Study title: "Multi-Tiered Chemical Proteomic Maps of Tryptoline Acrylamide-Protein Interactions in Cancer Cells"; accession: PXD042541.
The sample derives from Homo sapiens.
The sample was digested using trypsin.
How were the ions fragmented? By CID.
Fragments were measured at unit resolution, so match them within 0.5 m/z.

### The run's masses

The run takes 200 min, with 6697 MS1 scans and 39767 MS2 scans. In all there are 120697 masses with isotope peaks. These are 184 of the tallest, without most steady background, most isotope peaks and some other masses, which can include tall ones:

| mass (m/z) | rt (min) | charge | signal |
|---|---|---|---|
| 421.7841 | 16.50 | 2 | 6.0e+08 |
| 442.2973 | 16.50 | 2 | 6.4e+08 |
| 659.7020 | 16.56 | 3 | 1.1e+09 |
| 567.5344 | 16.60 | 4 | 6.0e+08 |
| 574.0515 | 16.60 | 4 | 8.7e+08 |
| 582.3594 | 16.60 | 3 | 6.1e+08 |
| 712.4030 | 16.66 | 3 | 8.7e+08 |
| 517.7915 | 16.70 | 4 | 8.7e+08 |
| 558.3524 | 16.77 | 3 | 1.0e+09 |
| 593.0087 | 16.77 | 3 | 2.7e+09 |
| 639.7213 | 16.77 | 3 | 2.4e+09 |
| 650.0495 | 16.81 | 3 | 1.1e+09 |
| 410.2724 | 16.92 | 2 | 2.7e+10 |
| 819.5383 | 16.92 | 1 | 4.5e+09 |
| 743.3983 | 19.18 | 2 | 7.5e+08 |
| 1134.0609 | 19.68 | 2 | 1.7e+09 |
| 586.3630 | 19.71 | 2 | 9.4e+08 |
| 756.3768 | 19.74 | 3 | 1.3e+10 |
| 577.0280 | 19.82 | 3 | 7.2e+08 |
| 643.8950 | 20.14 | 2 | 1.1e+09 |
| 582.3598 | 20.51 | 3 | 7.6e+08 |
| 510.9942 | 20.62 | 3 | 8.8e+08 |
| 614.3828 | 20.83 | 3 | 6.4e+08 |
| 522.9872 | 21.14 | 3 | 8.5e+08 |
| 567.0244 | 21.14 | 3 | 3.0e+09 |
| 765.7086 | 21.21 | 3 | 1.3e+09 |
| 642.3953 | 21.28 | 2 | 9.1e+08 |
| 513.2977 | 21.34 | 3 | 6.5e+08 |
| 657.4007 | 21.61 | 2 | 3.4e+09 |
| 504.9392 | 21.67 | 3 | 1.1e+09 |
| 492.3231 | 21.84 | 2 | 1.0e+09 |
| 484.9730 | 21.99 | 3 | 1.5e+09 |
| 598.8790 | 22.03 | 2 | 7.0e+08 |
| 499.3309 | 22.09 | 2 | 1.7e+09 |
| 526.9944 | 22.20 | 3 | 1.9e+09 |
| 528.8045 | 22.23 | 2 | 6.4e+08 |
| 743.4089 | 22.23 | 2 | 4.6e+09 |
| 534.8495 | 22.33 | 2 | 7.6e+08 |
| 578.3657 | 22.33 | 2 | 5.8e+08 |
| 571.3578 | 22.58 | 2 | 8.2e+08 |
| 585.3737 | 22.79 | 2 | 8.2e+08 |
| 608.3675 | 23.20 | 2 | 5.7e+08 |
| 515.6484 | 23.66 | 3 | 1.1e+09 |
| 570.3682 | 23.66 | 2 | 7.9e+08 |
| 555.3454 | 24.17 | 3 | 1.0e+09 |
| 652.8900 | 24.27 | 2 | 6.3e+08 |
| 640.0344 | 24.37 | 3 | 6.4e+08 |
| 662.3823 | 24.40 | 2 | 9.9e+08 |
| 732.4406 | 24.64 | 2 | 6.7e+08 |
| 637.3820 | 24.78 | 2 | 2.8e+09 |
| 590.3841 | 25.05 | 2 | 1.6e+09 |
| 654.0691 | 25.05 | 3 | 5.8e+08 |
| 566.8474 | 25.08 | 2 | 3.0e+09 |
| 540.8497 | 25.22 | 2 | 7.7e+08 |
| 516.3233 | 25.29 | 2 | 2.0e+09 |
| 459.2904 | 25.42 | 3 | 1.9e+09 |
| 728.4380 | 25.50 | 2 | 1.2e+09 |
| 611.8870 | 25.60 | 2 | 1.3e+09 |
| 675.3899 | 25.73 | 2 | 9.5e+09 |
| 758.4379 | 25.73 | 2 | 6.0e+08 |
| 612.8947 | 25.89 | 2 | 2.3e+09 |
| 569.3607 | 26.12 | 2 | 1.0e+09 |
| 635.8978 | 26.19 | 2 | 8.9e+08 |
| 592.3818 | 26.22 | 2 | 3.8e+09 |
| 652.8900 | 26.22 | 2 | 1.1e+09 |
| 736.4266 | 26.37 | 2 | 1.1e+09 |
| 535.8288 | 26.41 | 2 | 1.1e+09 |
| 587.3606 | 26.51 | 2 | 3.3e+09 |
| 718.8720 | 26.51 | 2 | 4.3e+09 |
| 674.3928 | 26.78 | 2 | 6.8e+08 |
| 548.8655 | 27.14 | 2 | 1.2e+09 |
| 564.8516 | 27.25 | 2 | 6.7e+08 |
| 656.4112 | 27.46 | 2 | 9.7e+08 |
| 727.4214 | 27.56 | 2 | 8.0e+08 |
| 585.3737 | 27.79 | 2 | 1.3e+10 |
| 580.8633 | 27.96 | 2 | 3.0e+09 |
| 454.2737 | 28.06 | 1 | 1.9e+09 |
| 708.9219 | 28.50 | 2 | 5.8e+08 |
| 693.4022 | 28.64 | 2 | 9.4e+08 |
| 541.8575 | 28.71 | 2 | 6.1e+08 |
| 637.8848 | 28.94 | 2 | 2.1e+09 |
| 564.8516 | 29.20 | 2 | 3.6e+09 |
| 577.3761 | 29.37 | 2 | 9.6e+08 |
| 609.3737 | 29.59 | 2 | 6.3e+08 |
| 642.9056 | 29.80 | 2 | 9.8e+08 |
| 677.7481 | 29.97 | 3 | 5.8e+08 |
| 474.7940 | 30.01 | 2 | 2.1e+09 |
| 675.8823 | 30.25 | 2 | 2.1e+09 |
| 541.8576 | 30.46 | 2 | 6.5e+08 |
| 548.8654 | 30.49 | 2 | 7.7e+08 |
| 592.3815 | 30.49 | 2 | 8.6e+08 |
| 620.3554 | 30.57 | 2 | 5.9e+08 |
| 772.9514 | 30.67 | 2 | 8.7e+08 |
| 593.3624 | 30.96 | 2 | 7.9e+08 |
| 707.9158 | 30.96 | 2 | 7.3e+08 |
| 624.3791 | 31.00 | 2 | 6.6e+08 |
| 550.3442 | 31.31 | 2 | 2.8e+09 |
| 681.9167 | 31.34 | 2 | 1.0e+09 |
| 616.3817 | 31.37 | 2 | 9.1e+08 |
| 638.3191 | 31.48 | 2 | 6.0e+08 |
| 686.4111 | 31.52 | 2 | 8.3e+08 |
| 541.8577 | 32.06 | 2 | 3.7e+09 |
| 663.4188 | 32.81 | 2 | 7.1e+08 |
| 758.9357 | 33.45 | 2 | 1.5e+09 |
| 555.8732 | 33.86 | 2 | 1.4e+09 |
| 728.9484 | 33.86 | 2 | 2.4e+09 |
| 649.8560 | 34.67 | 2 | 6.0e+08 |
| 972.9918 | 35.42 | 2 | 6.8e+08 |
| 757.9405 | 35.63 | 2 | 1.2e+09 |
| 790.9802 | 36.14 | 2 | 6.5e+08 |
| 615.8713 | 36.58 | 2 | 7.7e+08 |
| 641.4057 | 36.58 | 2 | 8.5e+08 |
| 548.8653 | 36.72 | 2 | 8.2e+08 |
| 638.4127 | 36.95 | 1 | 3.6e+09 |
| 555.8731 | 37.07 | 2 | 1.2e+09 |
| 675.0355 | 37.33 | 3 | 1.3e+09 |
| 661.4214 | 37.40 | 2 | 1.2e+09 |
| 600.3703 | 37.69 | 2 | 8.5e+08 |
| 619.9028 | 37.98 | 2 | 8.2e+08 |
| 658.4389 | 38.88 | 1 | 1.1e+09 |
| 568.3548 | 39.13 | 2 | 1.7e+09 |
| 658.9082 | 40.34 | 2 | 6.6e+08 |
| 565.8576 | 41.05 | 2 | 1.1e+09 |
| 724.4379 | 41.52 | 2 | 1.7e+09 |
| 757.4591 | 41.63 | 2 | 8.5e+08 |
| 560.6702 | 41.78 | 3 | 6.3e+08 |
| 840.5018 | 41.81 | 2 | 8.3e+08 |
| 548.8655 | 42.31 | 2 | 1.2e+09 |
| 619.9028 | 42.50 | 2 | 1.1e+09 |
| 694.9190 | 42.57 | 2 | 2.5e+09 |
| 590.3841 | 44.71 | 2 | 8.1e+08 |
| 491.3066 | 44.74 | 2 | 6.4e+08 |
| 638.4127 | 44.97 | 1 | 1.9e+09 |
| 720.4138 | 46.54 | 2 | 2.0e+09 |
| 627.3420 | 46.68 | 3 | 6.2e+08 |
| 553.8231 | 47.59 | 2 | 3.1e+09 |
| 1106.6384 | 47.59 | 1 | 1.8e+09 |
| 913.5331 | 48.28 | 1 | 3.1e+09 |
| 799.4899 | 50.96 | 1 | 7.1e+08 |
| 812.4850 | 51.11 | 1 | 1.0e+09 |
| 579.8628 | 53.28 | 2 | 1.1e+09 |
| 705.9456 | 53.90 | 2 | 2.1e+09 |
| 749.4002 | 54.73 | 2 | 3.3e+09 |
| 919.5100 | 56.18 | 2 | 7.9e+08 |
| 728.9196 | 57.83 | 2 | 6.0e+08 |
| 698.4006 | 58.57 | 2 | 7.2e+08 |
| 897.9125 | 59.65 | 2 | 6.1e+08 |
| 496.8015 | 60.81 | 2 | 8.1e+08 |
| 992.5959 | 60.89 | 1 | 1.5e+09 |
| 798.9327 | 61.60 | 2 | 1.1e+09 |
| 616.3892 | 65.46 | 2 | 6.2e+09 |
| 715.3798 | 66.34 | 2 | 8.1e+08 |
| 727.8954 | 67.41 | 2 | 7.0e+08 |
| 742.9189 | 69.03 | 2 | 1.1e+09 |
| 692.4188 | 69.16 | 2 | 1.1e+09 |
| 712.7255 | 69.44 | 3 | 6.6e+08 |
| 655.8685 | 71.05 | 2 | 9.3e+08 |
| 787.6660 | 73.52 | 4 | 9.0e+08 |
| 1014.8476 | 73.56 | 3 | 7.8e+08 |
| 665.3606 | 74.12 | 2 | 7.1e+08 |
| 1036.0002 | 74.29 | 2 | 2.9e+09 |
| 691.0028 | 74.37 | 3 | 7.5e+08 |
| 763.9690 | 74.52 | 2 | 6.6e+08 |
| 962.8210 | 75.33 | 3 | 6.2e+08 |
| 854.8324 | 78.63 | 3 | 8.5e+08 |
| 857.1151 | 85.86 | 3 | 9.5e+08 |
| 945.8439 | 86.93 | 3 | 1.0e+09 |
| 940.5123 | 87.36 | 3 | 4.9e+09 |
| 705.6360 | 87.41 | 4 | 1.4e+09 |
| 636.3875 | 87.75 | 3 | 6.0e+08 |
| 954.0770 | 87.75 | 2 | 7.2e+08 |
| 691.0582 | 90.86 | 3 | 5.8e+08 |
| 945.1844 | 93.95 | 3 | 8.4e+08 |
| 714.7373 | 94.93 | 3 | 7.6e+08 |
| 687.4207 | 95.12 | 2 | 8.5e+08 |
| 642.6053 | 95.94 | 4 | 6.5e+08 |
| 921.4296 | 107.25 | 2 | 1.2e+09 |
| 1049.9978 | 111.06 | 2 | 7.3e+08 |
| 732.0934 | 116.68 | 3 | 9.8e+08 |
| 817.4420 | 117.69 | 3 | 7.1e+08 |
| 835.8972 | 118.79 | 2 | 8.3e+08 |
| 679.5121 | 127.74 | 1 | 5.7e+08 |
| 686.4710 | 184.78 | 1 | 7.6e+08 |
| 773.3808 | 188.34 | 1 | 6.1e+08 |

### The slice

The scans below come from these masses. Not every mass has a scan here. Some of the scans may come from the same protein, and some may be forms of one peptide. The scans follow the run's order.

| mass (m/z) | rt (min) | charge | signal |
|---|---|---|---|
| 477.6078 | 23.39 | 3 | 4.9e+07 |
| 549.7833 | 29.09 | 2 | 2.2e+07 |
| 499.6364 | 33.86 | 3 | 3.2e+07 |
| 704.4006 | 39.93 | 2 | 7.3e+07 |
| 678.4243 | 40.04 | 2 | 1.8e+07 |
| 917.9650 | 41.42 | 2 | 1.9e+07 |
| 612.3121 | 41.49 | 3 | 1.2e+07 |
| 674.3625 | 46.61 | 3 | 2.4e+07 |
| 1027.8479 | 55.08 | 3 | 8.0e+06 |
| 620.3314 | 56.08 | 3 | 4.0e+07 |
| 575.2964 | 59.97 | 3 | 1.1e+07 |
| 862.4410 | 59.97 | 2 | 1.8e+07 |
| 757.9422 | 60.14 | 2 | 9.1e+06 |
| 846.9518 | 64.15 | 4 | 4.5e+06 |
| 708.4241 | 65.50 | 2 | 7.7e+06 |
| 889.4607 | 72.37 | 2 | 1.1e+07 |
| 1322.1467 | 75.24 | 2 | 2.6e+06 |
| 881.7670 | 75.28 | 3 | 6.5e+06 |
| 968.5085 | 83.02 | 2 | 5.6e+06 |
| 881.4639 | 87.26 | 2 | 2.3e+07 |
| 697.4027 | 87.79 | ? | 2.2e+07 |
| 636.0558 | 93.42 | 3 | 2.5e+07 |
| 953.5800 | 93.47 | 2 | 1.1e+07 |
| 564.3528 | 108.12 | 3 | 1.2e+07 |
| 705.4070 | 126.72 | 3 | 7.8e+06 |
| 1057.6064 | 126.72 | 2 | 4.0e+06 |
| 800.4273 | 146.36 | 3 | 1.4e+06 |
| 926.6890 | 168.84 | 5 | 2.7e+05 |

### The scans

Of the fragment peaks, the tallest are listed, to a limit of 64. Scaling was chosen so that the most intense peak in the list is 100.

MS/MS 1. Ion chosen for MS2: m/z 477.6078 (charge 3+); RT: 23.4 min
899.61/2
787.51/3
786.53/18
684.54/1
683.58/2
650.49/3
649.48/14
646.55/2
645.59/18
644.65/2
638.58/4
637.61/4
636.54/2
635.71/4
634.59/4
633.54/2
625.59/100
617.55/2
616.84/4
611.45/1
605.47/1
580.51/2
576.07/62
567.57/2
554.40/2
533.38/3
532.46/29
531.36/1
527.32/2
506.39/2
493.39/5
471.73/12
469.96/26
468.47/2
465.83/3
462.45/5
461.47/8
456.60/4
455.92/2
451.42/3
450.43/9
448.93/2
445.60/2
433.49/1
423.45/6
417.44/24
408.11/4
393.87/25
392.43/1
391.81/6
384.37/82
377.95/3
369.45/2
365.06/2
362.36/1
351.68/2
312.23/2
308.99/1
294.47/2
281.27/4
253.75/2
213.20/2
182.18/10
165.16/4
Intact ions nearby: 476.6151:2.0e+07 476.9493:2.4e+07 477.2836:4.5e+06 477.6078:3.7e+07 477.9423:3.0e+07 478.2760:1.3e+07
What each peak is:
182.18: y1
281.27: y2
493.39: y4
649.48: y5
786.53: y6
393.87: y6 2+
899.61: y7
450.43: y7 2+
461.47: b2
532.46: b3
645.59: b4
391.81: b5 2+
469.96: b6 2+
576.07: b8 2+
384.37: b8 3+
625.59: b9 2+
417.44: b9 3+
471.73: p-H2O 3+
533.38: b3 iso1
646.55: b4 iso1
650.49: y5 iso1
787.51: y6 iso1
Best candidate: [TMTpro]-GVALHRPDVY, 99%

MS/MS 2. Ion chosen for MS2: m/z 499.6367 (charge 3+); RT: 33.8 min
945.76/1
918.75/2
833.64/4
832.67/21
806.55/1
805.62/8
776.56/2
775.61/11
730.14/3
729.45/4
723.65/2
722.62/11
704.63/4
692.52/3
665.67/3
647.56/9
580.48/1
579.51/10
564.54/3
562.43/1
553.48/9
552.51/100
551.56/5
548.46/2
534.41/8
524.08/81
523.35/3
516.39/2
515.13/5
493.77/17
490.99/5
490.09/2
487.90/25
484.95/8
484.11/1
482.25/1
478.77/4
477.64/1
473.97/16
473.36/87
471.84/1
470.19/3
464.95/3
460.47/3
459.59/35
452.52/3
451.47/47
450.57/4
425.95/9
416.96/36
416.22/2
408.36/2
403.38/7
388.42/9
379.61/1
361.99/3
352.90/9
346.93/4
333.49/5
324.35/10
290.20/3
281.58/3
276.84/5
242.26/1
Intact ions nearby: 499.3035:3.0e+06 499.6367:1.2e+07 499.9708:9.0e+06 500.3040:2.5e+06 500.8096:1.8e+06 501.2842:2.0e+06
What each peak is:
451.47: y1
579.51: y2
918.75: b6
459.59: b6 2+
524.08: b7 2+
493.77: p-H2O 3+
452.52: y1 iso1
580.48: y2 iso1
Best candidate: [TMTpro]-SQGDILQK[TMTpro], 70%; [TMTpro]-QERSLQK[TMTpro], 15%; [TMTpro]-DNIQGITK[TMTpro], 10%
More than one sequence is compatible with the scan.

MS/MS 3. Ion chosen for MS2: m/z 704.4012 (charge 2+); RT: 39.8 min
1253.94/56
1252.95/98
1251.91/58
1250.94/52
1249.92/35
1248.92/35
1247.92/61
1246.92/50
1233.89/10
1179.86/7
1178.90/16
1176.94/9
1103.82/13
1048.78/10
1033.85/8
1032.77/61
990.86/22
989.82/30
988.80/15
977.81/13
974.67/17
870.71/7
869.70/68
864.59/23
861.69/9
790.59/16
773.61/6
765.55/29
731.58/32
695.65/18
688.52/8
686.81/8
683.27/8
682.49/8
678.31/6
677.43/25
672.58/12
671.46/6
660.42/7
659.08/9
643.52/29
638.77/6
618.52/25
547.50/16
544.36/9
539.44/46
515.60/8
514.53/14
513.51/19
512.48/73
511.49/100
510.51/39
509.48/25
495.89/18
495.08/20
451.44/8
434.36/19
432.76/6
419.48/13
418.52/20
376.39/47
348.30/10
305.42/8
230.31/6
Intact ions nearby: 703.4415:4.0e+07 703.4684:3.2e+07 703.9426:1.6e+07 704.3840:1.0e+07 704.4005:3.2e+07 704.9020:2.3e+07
What each peak is:
544.36: y5
643.52: y6
869.70: y8
1032.77: y9
376.39: b1
539.44: b2
765.55: b4
864.59: b5
977.81: b6
1048.78: b7
1233.89: b9
618.52: b3-H2O
348.30: a1
511.49: a2
695.65: p-H2O 2+
870.71: y8 iso1
1033.85: y9 iso1
Best candidate: [TMTpro]-AYPEVLAQGR, 99%

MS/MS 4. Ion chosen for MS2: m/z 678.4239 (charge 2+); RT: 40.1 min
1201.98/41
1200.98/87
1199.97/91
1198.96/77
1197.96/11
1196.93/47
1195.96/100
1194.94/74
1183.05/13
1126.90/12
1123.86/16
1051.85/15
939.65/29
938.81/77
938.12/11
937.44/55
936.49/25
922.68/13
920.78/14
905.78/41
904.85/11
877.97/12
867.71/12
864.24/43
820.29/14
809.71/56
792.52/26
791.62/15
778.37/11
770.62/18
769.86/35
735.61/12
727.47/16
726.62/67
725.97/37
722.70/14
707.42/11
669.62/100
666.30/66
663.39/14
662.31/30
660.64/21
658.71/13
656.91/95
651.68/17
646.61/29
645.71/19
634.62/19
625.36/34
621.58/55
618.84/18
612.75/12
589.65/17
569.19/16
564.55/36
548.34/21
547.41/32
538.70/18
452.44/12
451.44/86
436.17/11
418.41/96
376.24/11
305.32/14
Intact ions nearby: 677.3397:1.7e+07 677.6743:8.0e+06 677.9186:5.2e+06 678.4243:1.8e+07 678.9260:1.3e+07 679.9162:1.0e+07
What each peak is:
451.44: y1
564.55: y2
621.58: y3
722.70: y4
809.71: y5
938.81: y6
418.41: b1
547.41: b2
634.62: b3
735.61: b4
792.52: b5
905.78: b6
791.62: y5-H2O
669.62: p-H2O 2+
452.44: y1 iso1
939.65: y6 iso1
Best candidate: [TMTpro]-LESTGLK[TMTpro], 99%

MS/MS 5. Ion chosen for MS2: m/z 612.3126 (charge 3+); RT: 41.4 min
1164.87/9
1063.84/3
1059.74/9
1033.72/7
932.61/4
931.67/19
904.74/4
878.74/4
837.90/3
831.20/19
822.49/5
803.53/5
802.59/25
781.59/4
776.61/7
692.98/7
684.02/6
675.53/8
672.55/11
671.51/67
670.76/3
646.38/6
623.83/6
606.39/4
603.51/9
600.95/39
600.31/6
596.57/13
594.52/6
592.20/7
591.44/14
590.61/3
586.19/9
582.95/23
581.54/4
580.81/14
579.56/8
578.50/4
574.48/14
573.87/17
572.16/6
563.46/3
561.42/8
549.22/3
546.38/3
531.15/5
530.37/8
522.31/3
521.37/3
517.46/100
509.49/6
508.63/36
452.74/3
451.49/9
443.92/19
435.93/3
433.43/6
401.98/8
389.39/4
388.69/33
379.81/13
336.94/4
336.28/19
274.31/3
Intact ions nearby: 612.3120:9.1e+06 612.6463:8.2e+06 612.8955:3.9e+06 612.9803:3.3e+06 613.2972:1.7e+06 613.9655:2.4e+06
What each peak is:
274.31: y2
388.69: y3
574.48: y4
671.51: y5
336.28: y5 2+
802.59: y6
401.98: y6 2+
931.67: y7
1059.74: y8
530.37: y8 2+
580.81: y9 2+
433.43: b1
561.42: b2
675.53: b3
776.61: b4
904.74: b5
1033.72: b6
517.46: b6 2+
1164.87: b7
582.95: b7 2+
781.59: b10 2+
831.20: b11 2+
508.63: b6-H2O 2+
573.87: b7-H2O 2+
672.55: y5 iso1
803.53: y6 iso1
932.61: y7 iso1
Best candidate: [TMTpro]-QQNTQEMPWNVR, 99%

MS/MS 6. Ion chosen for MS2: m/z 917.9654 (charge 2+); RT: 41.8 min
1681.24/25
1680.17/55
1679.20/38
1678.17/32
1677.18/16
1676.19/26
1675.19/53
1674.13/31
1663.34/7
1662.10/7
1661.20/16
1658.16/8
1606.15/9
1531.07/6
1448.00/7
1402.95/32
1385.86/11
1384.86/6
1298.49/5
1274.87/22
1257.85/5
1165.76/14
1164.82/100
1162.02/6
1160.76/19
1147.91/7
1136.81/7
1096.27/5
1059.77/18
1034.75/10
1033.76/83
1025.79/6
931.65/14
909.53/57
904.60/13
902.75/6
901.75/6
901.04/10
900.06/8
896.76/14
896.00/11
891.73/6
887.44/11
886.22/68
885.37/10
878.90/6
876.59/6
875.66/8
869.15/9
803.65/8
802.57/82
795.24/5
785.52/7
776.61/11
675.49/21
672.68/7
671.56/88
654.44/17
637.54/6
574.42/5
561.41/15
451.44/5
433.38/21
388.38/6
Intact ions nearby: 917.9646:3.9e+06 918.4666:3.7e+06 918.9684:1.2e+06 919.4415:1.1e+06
Same neutral mass as scan 5, at another charge and at about the same time. Recurring here: that scan's b6, b7, y3, y4, y5, y6, y7 and y8.
What each peak is:
388.38: y3
574.42: y4
671.56: y5
802.57: y6
931.65: y7
1059.77: y8
1160.76: y9
1274.87: y10
1402.95: y11
433.38: b1
561.41: b2
675.49: b3
776.61: b4
904.60: b5
1033.76: b6
1164.82: b7
1448.00: b9
1661.20: b11
654.44: y5-NH3
785.52: y6-NH3
1257.85: y10-NH3
1384.86: y11-H2O
1385.86: y11-NH3
1147.91: b7-NH3
1136.81: a7
672.68: y5 iso1
803.65: y6 iso1
1034.75: b6 iso1
1165.76: b7 iso1
1662.10: b11 iso1
Best candidate: [TMTpro]-QQNTQEMPWNVR, 99%

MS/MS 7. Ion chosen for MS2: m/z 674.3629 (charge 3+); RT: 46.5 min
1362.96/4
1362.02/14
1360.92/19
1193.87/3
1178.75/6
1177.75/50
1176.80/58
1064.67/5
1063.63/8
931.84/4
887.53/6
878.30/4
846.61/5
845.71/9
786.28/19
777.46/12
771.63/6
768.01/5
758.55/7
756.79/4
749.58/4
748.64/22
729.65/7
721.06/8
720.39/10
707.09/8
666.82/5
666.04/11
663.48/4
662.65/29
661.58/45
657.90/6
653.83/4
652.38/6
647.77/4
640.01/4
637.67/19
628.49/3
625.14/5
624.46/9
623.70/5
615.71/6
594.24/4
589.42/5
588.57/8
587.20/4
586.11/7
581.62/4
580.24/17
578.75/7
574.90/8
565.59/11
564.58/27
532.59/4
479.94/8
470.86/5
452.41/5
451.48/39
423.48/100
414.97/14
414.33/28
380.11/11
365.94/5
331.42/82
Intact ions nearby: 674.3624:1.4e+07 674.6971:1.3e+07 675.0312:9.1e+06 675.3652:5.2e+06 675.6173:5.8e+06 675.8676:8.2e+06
What each peak is:
451.48: y1
564.58: y2
661.58: y3
331.42: y3 2+
748.64: y4
845.71: y5
423.48: y5 2+
479.94: y6 2+
707.09: y10 2+
756.79: y11 2+
1063.63: b9
1176.80: b10
637.67: b11 2+
729.65: b13 2+
786.28: b14 2+
628.49: b11-H2O 2+
720.39: b13-H2O 2+
452.41: y1 iso1
565.59: y2 iso1
749.58: y4 iso1
846.61: y5 iso1
1064.67: b9 iso1
1177.75: b10 iso1
Best candidate: FTC[Carbamidomethyl]TVTHTDLPSPLK[TMTpro], 99%

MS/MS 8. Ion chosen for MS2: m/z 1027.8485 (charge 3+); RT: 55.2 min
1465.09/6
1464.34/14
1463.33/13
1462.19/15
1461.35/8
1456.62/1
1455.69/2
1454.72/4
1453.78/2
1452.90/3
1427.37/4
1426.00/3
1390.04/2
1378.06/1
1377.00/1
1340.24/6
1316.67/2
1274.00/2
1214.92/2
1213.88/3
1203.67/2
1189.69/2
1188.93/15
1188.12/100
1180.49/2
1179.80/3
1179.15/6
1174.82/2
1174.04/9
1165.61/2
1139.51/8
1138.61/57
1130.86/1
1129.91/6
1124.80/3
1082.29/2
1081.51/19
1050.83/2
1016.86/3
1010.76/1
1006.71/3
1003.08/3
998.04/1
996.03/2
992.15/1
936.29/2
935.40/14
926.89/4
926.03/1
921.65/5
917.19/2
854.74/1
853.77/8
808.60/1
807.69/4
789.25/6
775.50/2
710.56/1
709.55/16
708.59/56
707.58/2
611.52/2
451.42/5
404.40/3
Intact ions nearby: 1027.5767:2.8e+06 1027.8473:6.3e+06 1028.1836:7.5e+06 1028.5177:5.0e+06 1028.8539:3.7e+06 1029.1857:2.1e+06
What each peak is:
451.42: y1
611.52: y2
708.59: y3
807.69: y4
921.65: y5
1213.88: y7
404.40: b1
789.25: b12 2+
935.40: b14 2+
1016.86: b15 2+
853.77: y11 2+ or b13 2+
709.55: y3 iso1
808.60: y4 iso1
1214.92: y7 iso1
Best candidate: [TMTpro]-VLC[Carbamidomethyl]TRPSGNSAEEYYENVPC[Carbamidomethyl]K[TMTpro], 99%

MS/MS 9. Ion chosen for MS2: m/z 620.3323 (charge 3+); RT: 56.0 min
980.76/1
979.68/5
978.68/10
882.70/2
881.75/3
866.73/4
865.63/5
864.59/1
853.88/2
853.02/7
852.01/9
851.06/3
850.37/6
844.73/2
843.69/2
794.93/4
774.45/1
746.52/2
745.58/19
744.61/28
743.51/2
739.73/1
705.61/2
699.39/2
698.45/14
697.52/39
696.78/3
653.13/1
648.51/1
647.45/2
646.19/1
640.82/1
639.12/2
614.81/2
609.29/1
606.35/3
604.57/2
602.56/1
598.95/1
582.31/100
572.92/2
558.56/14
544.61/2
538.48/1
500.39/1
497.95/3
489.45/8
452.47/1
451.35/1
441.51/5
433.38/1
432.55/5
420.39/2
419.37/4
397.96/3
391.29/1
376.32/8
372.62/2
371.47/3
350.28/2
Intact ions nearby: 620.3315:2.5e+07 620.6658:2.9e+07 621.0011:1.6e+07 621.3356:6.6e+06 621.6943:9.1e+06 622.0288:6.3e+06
What each peak is:
371.47: y3
647.45: y5
744.61: y6
881.75: y7
441.51: y7 2+
497.95: y8 2+
582.31: y10 2+
419.37: b1
697.52: b3
865.63: b5
978.68: b6
558.56: b7 2+
420.39: b1 iso1
648.51: y5 iso1
698.45: b3 iso1
979.68: b6 iso1
Best candidate: [TMTpro]-NYDPALHPFEVPR, 99%

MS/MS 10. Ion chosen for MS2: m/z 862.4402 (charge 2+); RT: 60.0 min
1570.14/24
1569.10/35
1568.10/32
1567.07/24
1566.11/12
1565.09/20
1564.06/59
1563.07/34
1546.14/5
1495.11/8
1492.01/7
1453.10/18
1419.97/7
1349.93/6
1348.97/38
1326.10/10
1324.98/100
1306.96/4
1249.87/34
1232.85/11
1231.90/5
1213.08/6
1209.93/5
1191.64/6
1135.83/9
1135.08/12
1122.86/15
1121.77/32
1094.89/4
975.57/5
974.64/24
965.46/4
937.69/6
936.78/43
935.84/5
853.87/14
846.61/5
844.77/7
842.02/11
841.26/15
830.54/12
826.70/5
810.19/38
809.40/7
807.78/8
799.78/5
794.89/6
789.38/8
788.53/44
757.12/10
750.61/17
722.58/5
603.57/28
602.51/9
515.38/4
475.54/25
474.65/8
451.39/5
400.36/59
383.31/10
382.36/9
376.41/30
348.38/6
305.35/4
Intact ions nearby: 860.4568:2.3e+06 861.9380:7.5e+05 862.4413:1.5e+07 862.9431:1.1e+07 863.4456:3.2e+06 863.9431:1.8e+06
What each peak is:
400.36: y3
515.38: y4
602.51: y5
788.53: y6
974.64: y8
1121.77: y9
1249.87: y10
1348.97: y11
376.41: b1
475.54: b2
603.57: b3
750.61: b4
807.78: b5
936.78: b6
1209.93: b8
1324.98: b9
1453.10: b10
382.36: y3-H2O
383.31: y3-NH3
1231.90: y10-H2O
1232.85: y10-NH3
1191.64: b8-H2O
1306.96: b9-H2O
348.38: a1
722.58: a4
1094.89: a7
853.87: p-H2O 2+
789.38: y6 iso1
937.69: b6 iso1
975.57: y8 iso1
1326.10: b9 iso1
1349.93: y11 iso1
Best candidate: [TMTpro]-AVQFGEWSDQPR, 99%

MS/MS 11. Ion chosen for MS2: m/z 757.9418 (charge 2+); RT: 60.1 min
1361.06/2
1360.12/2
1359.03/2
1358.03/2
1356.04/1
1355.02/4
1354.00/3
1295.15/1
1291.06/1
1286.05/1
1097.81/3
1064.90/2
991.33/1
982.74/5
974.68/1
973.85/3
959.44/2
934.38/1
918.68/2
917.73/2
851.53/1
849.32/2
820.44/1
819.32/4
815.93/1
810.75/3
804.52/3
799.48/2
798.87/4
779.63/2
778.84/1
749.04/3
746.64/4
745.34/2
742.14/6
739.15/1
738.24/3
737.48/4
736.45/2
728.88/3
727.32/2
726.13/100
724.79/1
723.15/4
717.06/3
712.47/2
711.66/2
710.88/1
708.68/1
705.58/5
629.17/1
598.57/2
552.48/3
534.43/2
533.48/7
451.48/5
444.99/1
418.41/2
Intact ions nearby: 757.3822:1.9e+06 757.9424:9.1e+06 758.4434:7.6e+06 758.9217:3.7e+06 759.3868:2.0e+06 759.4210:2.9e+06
What each peak is:
451.48: y1
598.57: y2
810.75: y4
982.74: y6
1097.81: y7
418.41: b1
533.48: b2
705.58: b4
804.52: b5
917.73: b6
534.43: b2 iso1
Best candidate: [TMTpro]-LDGDVLM[Oxidation]K[TMTpro], 90%

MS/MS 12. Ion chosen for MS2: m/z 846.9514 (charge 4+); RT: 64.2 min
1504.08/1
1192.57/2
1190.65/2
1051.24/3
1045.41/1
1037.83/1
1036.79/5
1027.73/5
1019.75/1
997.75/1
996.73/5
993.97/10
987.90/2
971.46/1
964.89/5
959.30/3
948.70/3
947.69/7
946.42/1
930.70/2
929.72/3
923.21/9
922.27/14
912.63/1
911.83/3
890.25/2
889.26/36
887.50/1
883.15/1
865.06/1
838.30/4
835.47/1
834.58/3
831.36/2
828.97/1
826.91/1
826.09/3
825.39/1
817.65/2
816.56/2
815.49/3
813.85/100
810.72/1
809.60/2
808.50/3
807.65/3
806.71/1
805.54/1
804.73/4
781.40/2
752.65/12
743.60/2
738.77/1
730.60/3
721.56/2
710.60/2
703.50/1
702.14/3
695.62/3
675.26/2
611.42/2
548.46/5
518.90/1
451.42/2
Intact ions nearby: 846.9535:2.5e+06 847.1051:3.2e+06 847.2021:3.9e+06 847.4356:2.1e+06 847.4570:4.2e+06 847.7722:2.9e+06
What each peak is:
451.42: y1
611.42: y2
1190.65: y7
813.85: y16 3+
922.27: y19 3+
993.97: y21 3+
834.58: b8
947.69: b9
889.26: b14 2+ or y18 3+
835.47: b8 iso1
948.70: b9 iso1
Best candidate: YAATSQVLLPSK[TMTpro]DVMQGTDEHVVC[Carbamidomethyl]K[TMTpro], 99%

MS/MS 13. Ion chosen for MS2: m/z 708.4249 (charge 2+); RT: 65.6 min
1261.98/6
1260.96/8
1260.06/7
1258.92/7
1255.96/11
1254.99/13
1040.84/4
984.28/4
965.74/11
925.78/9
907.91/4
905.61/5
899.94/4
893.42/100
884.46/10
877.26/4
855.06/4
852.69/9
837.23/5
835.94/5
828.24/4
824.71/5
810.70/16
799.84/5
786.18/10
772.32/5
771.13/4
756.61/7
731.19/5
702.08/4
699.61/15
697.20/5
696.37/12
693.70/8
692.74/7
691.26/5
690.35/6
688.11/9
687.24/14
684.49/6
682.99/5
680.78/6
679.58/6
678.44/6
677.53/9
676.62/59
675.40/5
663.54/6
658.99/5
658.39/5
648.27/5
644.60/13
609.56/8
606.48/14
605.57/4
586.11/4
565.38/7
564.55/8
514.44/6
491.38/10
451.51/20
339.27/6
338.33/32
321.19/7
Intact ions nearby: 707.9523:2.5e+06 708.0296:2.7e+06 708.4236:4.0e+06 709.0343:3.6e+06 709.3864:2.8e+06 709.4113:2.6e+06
What each peak is:
451.51: y1
564.55: y2
663.54: y3
810.70: y4
925.78: y5
1040.84: y6
491.38: b2
606.48: b3
852.69: b5
965.74: b6
699.61: p-H2O 2+
Best candidate: [TMTpro]-ADDFVLK[TMTpro], 90%

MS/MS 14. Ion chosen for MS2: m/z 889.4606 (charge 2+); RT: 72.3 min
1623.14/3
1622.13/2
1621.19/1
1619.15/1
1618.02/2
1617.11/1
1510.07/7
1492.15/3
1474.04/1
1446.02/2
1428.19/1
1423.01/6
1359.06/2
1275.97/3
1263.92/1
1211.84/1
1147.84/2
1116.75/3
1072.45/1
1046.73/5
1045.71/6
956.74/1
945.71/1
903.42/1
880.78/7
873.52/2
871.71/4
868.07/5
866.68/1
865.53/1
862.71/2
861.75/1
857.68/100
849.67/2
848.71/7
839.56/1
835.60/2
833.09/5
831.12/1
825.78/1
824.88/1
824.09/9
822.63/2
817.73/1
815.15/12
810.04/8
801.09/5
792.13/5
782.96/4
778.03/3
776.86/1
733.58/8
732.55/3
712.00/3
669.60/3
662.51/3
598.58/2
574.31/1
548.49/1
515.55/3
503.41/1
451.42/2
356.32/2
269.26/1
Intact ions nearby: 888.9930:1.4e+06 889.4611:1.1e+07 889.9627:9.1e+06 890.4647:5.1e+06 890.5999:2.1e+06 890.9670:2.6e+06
What each peak is:
356.32: y3
503.41: y4
732.55: y6
1045.71: y9
1116.75: y10
515.55: b2
662.51: b3
733.58: b4
1046.73: b7
1147.84: b8
1275.97: b9
1423.01: b10
1510.07: b11
824.09: b12 2+
815.15: b12-H2O 2+
880.78: p-H2O 2+
Best candidate: [TMTpro]-PLM[Oxidation]APSETQFSHL, 99%

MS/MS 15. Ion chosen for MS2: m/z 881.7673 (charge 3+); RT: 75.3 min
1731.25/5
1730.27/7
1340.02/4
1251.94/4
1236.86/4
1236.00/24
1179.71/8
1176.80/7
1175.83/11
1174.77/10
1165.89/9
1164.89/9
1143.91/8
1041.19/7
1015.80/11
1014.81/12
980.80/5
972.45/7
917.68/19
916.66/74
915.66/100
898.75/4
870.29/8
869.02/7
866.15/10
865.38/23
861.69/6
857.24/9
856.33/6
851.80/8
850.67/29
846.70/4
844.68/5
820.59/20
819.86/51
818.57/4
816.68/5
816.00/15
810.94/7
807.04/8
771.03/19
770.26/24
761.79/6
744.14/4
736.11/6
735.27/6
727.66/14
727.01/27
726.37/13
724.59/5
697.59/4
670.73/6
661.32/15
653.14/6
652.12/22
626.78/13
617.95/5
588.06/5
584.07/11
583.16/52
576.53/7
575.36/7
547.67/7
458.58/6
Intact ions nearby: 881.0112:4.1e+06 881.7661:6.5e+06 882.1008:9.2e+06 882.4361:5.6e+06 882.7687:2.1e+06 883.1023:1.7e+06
What each peak is:
575.36: y5
818.57: y7
915.66: y8
1014.81: y9
1174.77: y10
588.06: y10 2+
576.53: b3
1164.89: b8
583.16: b8 2+
1251.94: b9
626.78: b9 2+
865.38: b13 2+
661.32: b10-H2O 2+
856.33: b13-H2O 2+
916.66: y8 iso1
Best candidate: [TMTpro]-GLTFQQNASSMC[Carbamidomethyl]VPDQDTAIR, 99%

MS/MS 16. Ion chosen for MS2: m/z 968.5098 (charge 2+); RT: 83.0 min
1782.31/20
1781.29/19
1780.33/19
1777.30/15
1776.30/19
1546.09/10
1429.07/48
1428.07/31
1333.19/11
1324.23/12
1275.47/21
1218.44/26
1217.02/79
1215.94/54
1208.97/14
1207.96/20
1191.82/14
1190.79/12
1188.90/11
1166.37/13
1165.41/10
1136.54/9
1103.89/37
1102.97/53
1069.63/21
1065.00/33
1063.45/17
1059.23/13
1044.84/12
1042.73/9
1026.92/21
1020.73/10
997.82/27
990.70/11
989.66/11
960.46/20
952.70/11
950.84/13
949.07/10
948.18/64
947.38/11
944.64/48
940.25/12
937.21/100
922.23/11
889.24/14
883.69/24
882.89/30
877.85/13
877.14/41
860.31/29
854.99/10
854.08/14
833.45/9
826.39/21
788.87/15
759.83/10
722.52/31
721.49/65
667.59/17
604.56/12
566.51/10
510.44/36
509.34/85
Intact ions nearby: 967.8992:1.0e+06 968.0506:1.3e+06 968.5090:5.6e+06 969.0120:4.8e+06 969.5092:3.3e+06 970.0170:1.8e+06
What each peak is:
509.34: y4
721.49: y6
1190.79: y10
989.66: b7
1102.97: b8
1215.94: b9
1428.07: b11
510.44: y4 iso1
722.52: y6 iso1
1103.89: b8 iso1
Best candidate: [TMTpro]-SGPSLNELIPDGYNR, 90%

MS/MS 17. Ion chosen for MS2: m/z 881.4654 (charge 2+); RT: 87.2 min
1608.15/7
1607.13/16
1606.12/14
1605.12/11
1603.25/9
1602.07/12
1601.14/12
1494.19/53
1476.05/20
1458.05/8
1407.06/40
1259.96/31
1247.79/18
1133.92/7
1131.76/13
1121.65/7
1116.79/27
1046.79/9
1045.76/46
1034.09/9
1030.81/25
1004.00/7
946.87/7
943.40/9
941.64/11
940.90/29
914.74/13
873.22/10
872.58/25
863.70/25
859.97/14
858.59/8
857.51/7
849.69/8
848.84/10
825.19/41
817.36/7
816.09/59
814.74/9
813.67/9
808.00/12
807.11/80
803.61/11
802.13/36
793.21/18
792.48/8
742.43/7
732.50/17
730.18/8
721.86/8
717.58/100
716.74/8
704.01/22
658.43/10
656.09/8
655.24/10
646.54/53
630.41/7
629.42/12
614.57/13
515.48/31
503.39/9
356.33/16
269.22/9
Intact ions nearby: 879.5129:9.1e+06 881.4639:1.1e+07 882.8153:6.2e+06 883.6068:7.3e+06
Relative to scan 14, this peptide measures about 15.99 Da lighter. The peaks in common include scan 14's b2, y3, y4, y6, y9 and y10. Moved by the same mass: scan 14's b3 to 646.54, b4 to 717.58, b7 to 1030.81, b8 to 1131.76, b9 to 1259.96.
What each peak is:
269.22: y2
356.33: y3
503.39: y4
732.50: y6
1045.76: y9
1116.79: y10
1247.79: y11
515.48: b2
646.54: b3
717.58: b4
814.74: b5
1030.81: b7
1131.76: b8
1259.96: b9
1407.06: b10
1494.19: b11
816.09: b12 2+
614.57: y5-NH3
1476.05: b11-H2O
872.58: p-H2O 2+
1046.79: y9 iso1
Best candidate: [TMTpro]-PLMAPSETQFSHL, 99%

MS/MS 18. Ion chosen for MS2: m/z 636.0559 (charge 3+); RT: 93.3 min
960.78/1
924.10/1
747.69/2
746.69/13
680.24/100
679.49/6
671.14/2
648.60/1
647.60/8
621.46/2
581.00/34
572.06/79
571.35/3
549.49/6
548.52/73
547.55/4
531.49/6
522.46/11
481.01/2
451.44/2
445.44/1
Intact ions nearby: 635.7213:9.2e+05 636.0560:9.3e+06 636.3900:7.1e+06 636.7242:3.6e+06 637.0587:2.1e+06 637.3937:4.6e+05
What each peak is:
451.44: y1
548.52: y2
647.60: y3
746.69: y4
581.00: b8 2+
680.24: b10 2+
522.46: b7-H2O 2+
572.06: b8-H2O 2+
549.49: y2 iso1
648.60: y3 iso1
747.69: y4 iso1
Best candidate: [TMTpro]-DVQEIATVVVPK[TMTpro], 90%

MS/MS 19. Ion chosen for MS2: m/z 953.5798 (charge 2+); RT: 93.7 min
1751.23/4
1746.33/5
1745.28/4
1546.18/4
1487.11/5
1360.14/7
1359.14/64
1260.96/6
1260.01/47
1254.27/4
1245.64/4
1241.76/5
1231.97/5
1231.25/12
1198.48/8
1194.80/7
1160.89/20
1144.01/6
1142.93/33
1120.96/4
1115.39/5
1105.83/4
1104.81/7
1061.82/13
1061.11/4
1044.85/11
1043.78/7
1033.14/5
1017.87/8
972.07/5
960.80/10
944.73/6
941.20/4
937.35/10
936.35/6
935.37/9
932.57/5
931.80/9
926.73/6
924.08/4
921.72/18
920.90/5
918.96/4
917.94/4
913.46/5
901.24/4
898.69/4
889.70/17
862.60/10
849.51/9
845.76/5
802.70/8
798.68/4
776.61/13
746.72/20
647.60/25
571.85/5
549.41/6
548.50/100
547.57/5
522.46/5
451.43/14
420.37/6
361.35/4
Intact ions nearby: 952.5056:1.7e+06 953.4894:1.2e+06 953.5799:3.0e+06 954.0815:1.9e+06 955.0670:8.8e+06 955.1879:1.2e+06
The same neutral mass as scan 18, in a different charge state and at about the same time. Shared peaks include scan 18's y1, y2 and y4.
What each peak is:
451.43: y1
548.50: y2
746.72: y4
845.76: y5
1017.87: y7
1260.01: y9
1487.11: y11
420.37: b1
776.61: b4
889.70: b5
960.80: b6
1061.82: b7
1160.89: b8
1359.14: b10
1043.78: b7-H2O
1044.85: b7-NH3
1142.93: b8-H2O
1231.97: a9
647.60: b3 or y3
944.73: p-H2O 2+
549.41: y2 iso1
1144.01: b8-H2O iso1
1260.96: y9 iso1
1360.14: b10 iso1
Best candidate: [TMTpro]-DVQEIATVVVPK[TMTpro], 99%

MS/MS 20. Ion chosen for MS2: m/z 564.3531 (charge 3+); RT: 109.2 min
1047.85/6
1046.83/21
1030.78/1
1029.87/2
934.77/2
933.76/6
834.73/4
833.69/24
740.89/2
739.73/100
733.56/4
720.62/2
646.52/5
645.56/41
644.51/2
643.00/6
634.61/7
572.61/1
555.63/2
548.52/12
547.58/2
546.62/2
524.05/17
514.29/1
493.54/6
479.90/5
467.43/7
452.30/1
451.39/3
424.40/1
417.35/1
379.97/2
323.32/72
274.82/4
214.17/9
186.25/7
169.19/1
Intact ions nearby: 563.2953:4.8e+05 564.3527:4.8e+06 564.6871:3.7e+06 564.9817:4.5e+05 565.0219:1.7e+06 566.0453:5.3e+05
What each peak is:
451.39: y1
548.52: y2
274.82: y2 2+
645.56: y3
323.32: y3 2+
379.97: y4 2+
479.90: y6 2+
634.61: y9 2+
739.73: y11 2+
214.17: b2
424.40: b4
733.56: b7
933.76: b9
467.43: b9 2+
1046.83: b10
524.05: b10 2+
186.25: a2
452.30: y1 iso1
646.52: y3 iso1
934.77: b9 iso1
1047.85: b10 iso1
Best candidate: NVPLPVIAELPPK[TMTpro], 99%

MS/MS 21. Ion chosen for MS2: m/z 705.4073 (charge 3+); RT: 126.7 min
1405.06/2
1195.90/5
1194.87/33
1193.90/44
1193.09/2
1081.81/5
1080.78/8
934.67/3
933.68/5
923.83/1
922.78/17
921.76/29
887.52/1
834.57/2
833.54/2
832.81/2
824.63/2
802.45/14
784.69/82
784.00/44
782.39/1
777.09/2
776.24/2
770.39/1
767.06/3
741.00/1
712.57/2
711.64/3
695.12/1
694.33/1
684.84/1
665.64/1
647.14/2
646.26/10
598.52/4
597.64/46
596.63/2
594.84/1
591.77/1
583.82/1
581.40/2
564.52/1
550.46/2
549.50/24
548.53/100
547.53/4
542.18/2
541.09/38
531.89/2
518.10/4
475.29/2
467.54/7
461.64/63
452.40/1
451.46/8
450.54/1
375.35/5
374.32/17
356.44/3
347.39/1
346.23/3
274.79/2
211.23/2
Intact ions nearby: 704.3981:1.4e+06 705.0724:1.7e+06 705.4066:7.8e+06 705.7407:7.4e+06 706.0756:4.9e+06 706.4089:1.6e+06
What each peak is:
451.46: y1
548.53: y2
274.79: y2 2+
711.64: y3
356.44: y3 2+
921.76: y5
461.64: y5 2+
518.10: y6 2+
834.57: b5
933.68: b6
467.54: b6 2+
1080.78: b7
541.09: b7 2+
1193.90: b8
597.64: b8 2+
646.26: b9 2+
784.00: b11 2+
452.40: y1 iso1
549.50: y2 iso1
922.78: y5 iso1
934.67: b6 iso1
1081.81: b7 iso1
1194.87: b8 iso1
Best candidate: [TMTpro]-AVEDDVFIPLYPK[TMTpro], 99%

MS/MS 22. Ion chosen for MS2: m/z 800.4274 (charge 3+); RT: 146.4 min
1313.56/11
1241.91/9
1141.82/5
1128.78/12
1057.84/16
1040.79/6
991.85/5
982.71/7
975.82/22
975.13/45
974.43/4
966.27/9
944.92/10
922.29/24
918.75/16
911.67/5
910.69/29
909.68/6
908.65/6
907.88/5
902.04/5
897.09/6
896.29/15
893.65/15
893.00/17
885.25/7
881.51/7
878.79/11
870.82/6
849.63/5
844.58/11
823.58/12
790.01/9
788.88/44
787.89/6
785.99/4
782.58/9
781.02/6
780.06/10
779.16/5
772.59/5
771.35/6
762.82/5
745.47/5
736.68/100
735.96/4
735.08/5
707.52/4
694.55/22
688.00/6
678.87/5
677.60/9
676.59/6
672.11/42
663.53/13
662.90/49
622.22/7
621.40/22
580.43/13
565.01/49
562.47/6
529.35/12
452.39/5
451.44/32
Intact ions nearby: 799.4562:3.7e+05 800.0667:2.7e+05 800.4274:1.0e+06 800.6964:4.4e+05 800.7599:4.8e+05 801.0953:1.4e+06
What each peak is:
451.44: y1
580.43: y2
694.55: y3
823.58: y4
1128.78: b7
565.01: b7 2+
1241.91: b8
621.40: b8 2+
788.88: b11 2+
562.47: y2-H2O
676.59: y3-H2O
677.60: y3-NH3
893.65: y5-NH3
922.29: y13-H2O 2+
736.68: b10-H2O 2+
780.06: b11-H2O 2+
844.58: b12-H2O 2+
529.35: y6 2+ or b6 2+
662.90: b9-H2O 2+ or y9-H2O 2+
672.11: y9 2+ or b9 2+
910.69: y5 or b13 2+
1057.84: y6 or b6
Best candidate: [TMTpro]-FSEEFLALTFSENEK[TMTpro], 99%

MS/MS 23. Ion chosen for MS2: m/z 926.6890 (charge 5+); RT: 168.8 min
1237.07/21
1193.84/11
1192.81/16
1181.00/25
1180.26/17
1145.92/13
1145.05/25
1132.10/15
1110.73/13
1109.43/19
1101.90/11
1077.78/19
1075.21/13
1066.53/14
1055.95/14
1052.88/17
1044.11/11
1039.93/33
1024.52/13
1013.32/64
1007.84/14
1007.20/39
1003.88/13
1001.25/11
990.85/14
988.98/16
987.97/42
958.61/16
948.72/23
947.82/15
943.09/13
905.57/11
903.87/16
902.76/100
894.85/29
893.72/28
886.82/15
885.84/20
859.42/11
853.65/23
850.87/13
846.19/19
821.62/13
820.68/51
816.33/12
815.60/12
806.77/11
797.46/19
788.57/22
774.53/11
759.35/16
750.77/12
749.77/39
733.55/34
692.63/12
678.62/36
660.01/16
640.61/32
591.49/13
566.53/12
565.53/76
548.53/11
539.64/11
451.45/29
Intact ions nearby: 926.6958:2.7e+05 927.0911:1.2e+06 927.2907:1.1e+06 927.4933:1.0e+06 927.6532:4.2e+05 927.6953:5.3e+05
What each peak is:
451.45: y1
565.53: y2
678.62: y3
749.77: y4
820.68: y5
990.85: y7
894.85: y15 2+
987.97: y17 2+
1101.90: y19 2+
591.49: b3
692.63: b4
948.72: b6
1077.78: b7
1192.81: b8
640.61: b9 2+
733.55: b11 2+
902.76: b14 2+
548.53: y2-NH3
566.53: y2 iso1
750.77: y4 iso1
821.62: y5 iso1
1193.84: b8 iso1
Best candidate: [TMTpro]-ASQTQQEDSGEQPLPPTSNQDLGEASLQATLLGLAALNK[TMTpro], 99%

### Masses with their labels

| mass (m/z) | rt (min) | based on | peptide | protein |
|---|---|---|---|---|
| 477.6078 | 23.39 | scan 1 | [TMTpro]-GVALHRPDVY | IGHM (or a close relative) |
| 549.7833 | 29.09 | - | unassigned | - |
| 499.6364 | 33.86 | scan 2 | [TMTpro]-SQGDILQK[TMTpro] (uncertain) | GCFC2, if the peptide is right |
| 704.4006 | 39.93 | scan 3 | [TMTpro]-AYPEVLAQGR | GHDC |
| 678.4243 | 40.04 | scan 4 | [TMTpro]-LESTGLK[TMTpro] | GCFC2 |
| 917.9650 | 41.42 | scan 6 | [TMTpro]-QQNTQEMPWNVR | GCSAM |
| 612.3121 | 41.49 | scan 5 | [TMTpro]-QQNTQEMPWNVR | GCSAM |
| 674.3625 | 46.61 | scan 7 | FTC[Carbamidomethyl]TVTHTDLPSPLK[TMTpro] | IGHM (or a close relative) |
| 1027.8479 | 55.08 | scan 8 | [TMTpro]-VLC[Carbamidomethyl]TRPSGNSAEEYYENVPC[Carbamidomethyl]K[TMTpro] | GCSAM |
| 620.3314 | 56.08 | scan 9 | [TMTpro]-NYDPALHPFEVPR | DCAF13 |
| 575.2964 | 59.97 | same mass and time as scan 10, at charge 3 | [TMTpro]-AVQFGEWSDQPR | RSBN1 |
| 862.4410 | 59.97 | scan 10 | [TMTpro]-AVQFGEWSDQPR | RSBN1 |
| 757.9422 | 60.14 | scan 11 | [TMTpro]-LDGDVLM[Oxidation]K[TMTpro] | LLPH |
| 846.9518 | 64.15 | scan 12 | YAATSQVLLPSK[TMTpro]DVMQGTDEHVVC[Carbamidomethyl]K[TMTpro] | IGHM |
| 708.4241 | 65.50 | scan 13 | [TMTpro]-ADDFVLK[TMTpro] | RSBN1 |
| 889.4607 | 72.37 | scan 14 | [TMTpro]-PLM[Oxidation]APSETQFSHL | GCSAM |
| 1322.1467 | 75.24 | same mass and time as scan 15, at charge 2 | [TMTpro]-GLTFQQNASSMC[Carbamidomethyl]VPDQDTAIR | IGHM (or a close relative) |
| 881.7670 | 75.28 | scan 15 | [TMTpro]-GLTFQQNASSMC[Carbamidomethyl]VPDQDTAIR | IGHM (or a close relative) |
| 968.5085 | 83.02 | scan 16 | [TMTpro]-SGPSLNELIPDGYNR | AHCTF1 |
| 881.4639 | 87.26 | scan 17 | [TMTpro]-PLMAPSETQFSHL | GCSAM |
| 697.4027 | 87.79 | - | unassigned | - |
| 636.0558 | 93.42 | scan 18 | [TMTpro]-DVQEIATVVVPK[TMTpro] | LLPH |
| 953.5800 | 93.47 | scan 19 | [TMTpro]-DVQEIATVVVPK[TMTpro] | LLPH |
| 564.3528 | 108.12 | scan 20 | NVPLPVIAELPPK[TMTpro] | IGHM (or a close relative) |
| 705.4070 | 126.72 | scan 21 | [TMTpro]-AVEDDVFIPLYPK[TMTpro] | GCFC2 |
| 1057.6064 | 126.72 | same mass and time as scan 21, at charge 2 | [TMTpro]-AVEDDVFIPLYPK[TMTpro] | GCFC2 |
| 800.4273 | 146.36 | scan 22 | [TMTpro]-FSEEFLALTFSENEK[TMTpro] | RSBN1 |
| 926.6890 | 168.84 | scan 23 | [TMTpro]-ASQTQQEDSGEQPLPPTSNQDLGEASLQATLLGLAALNK[TMTpro] | GHDC |

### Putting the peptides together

- Scans 1, 7, 12, 15 and 20: 5 peptides of Immunoglobulin heavy constant mu (IGHM, P01871). These scans cover residues 65-89, 100-112, 203-223, 301-315 and 323-332 of its 474 residues. 4 of the peptides could also come from a close relative.
- Scans 3 and 23: 2 peptides of GH3 domain-containing protein (GHDC, Q8N2G8). These scans cover residues 102-150 of its 530 residues.
- Scans 4 and 21: 2 peptides of Intron Large complex component GCFC2 (GCFC2, P16383). These scans cover residues 514-520 and 617-629 of its 781 residues. Scan 2 may belong here too.
- Scans 5, 6, 8, 14 and 17: 3 peptides of Germinal center-associated signaling and motility protein (GCSAM, Q8N6F7). These scans cover residues 12-23, 93-113 and 166-178 of its 178 residues.
- Scans 10, 13 and 22: 3 peptides of Lysine-specific demethylase 9 (RSBN1, Q5VWQ0). These scans cover residues 246-252, 391-405 and 603-614 of its 802 residues.
- Scans 11, 18 and 19: 2 peptides of Protein LLP homolog (LLPH, Q9BRT6). These scans cover residues 35-54 of its 129 residues.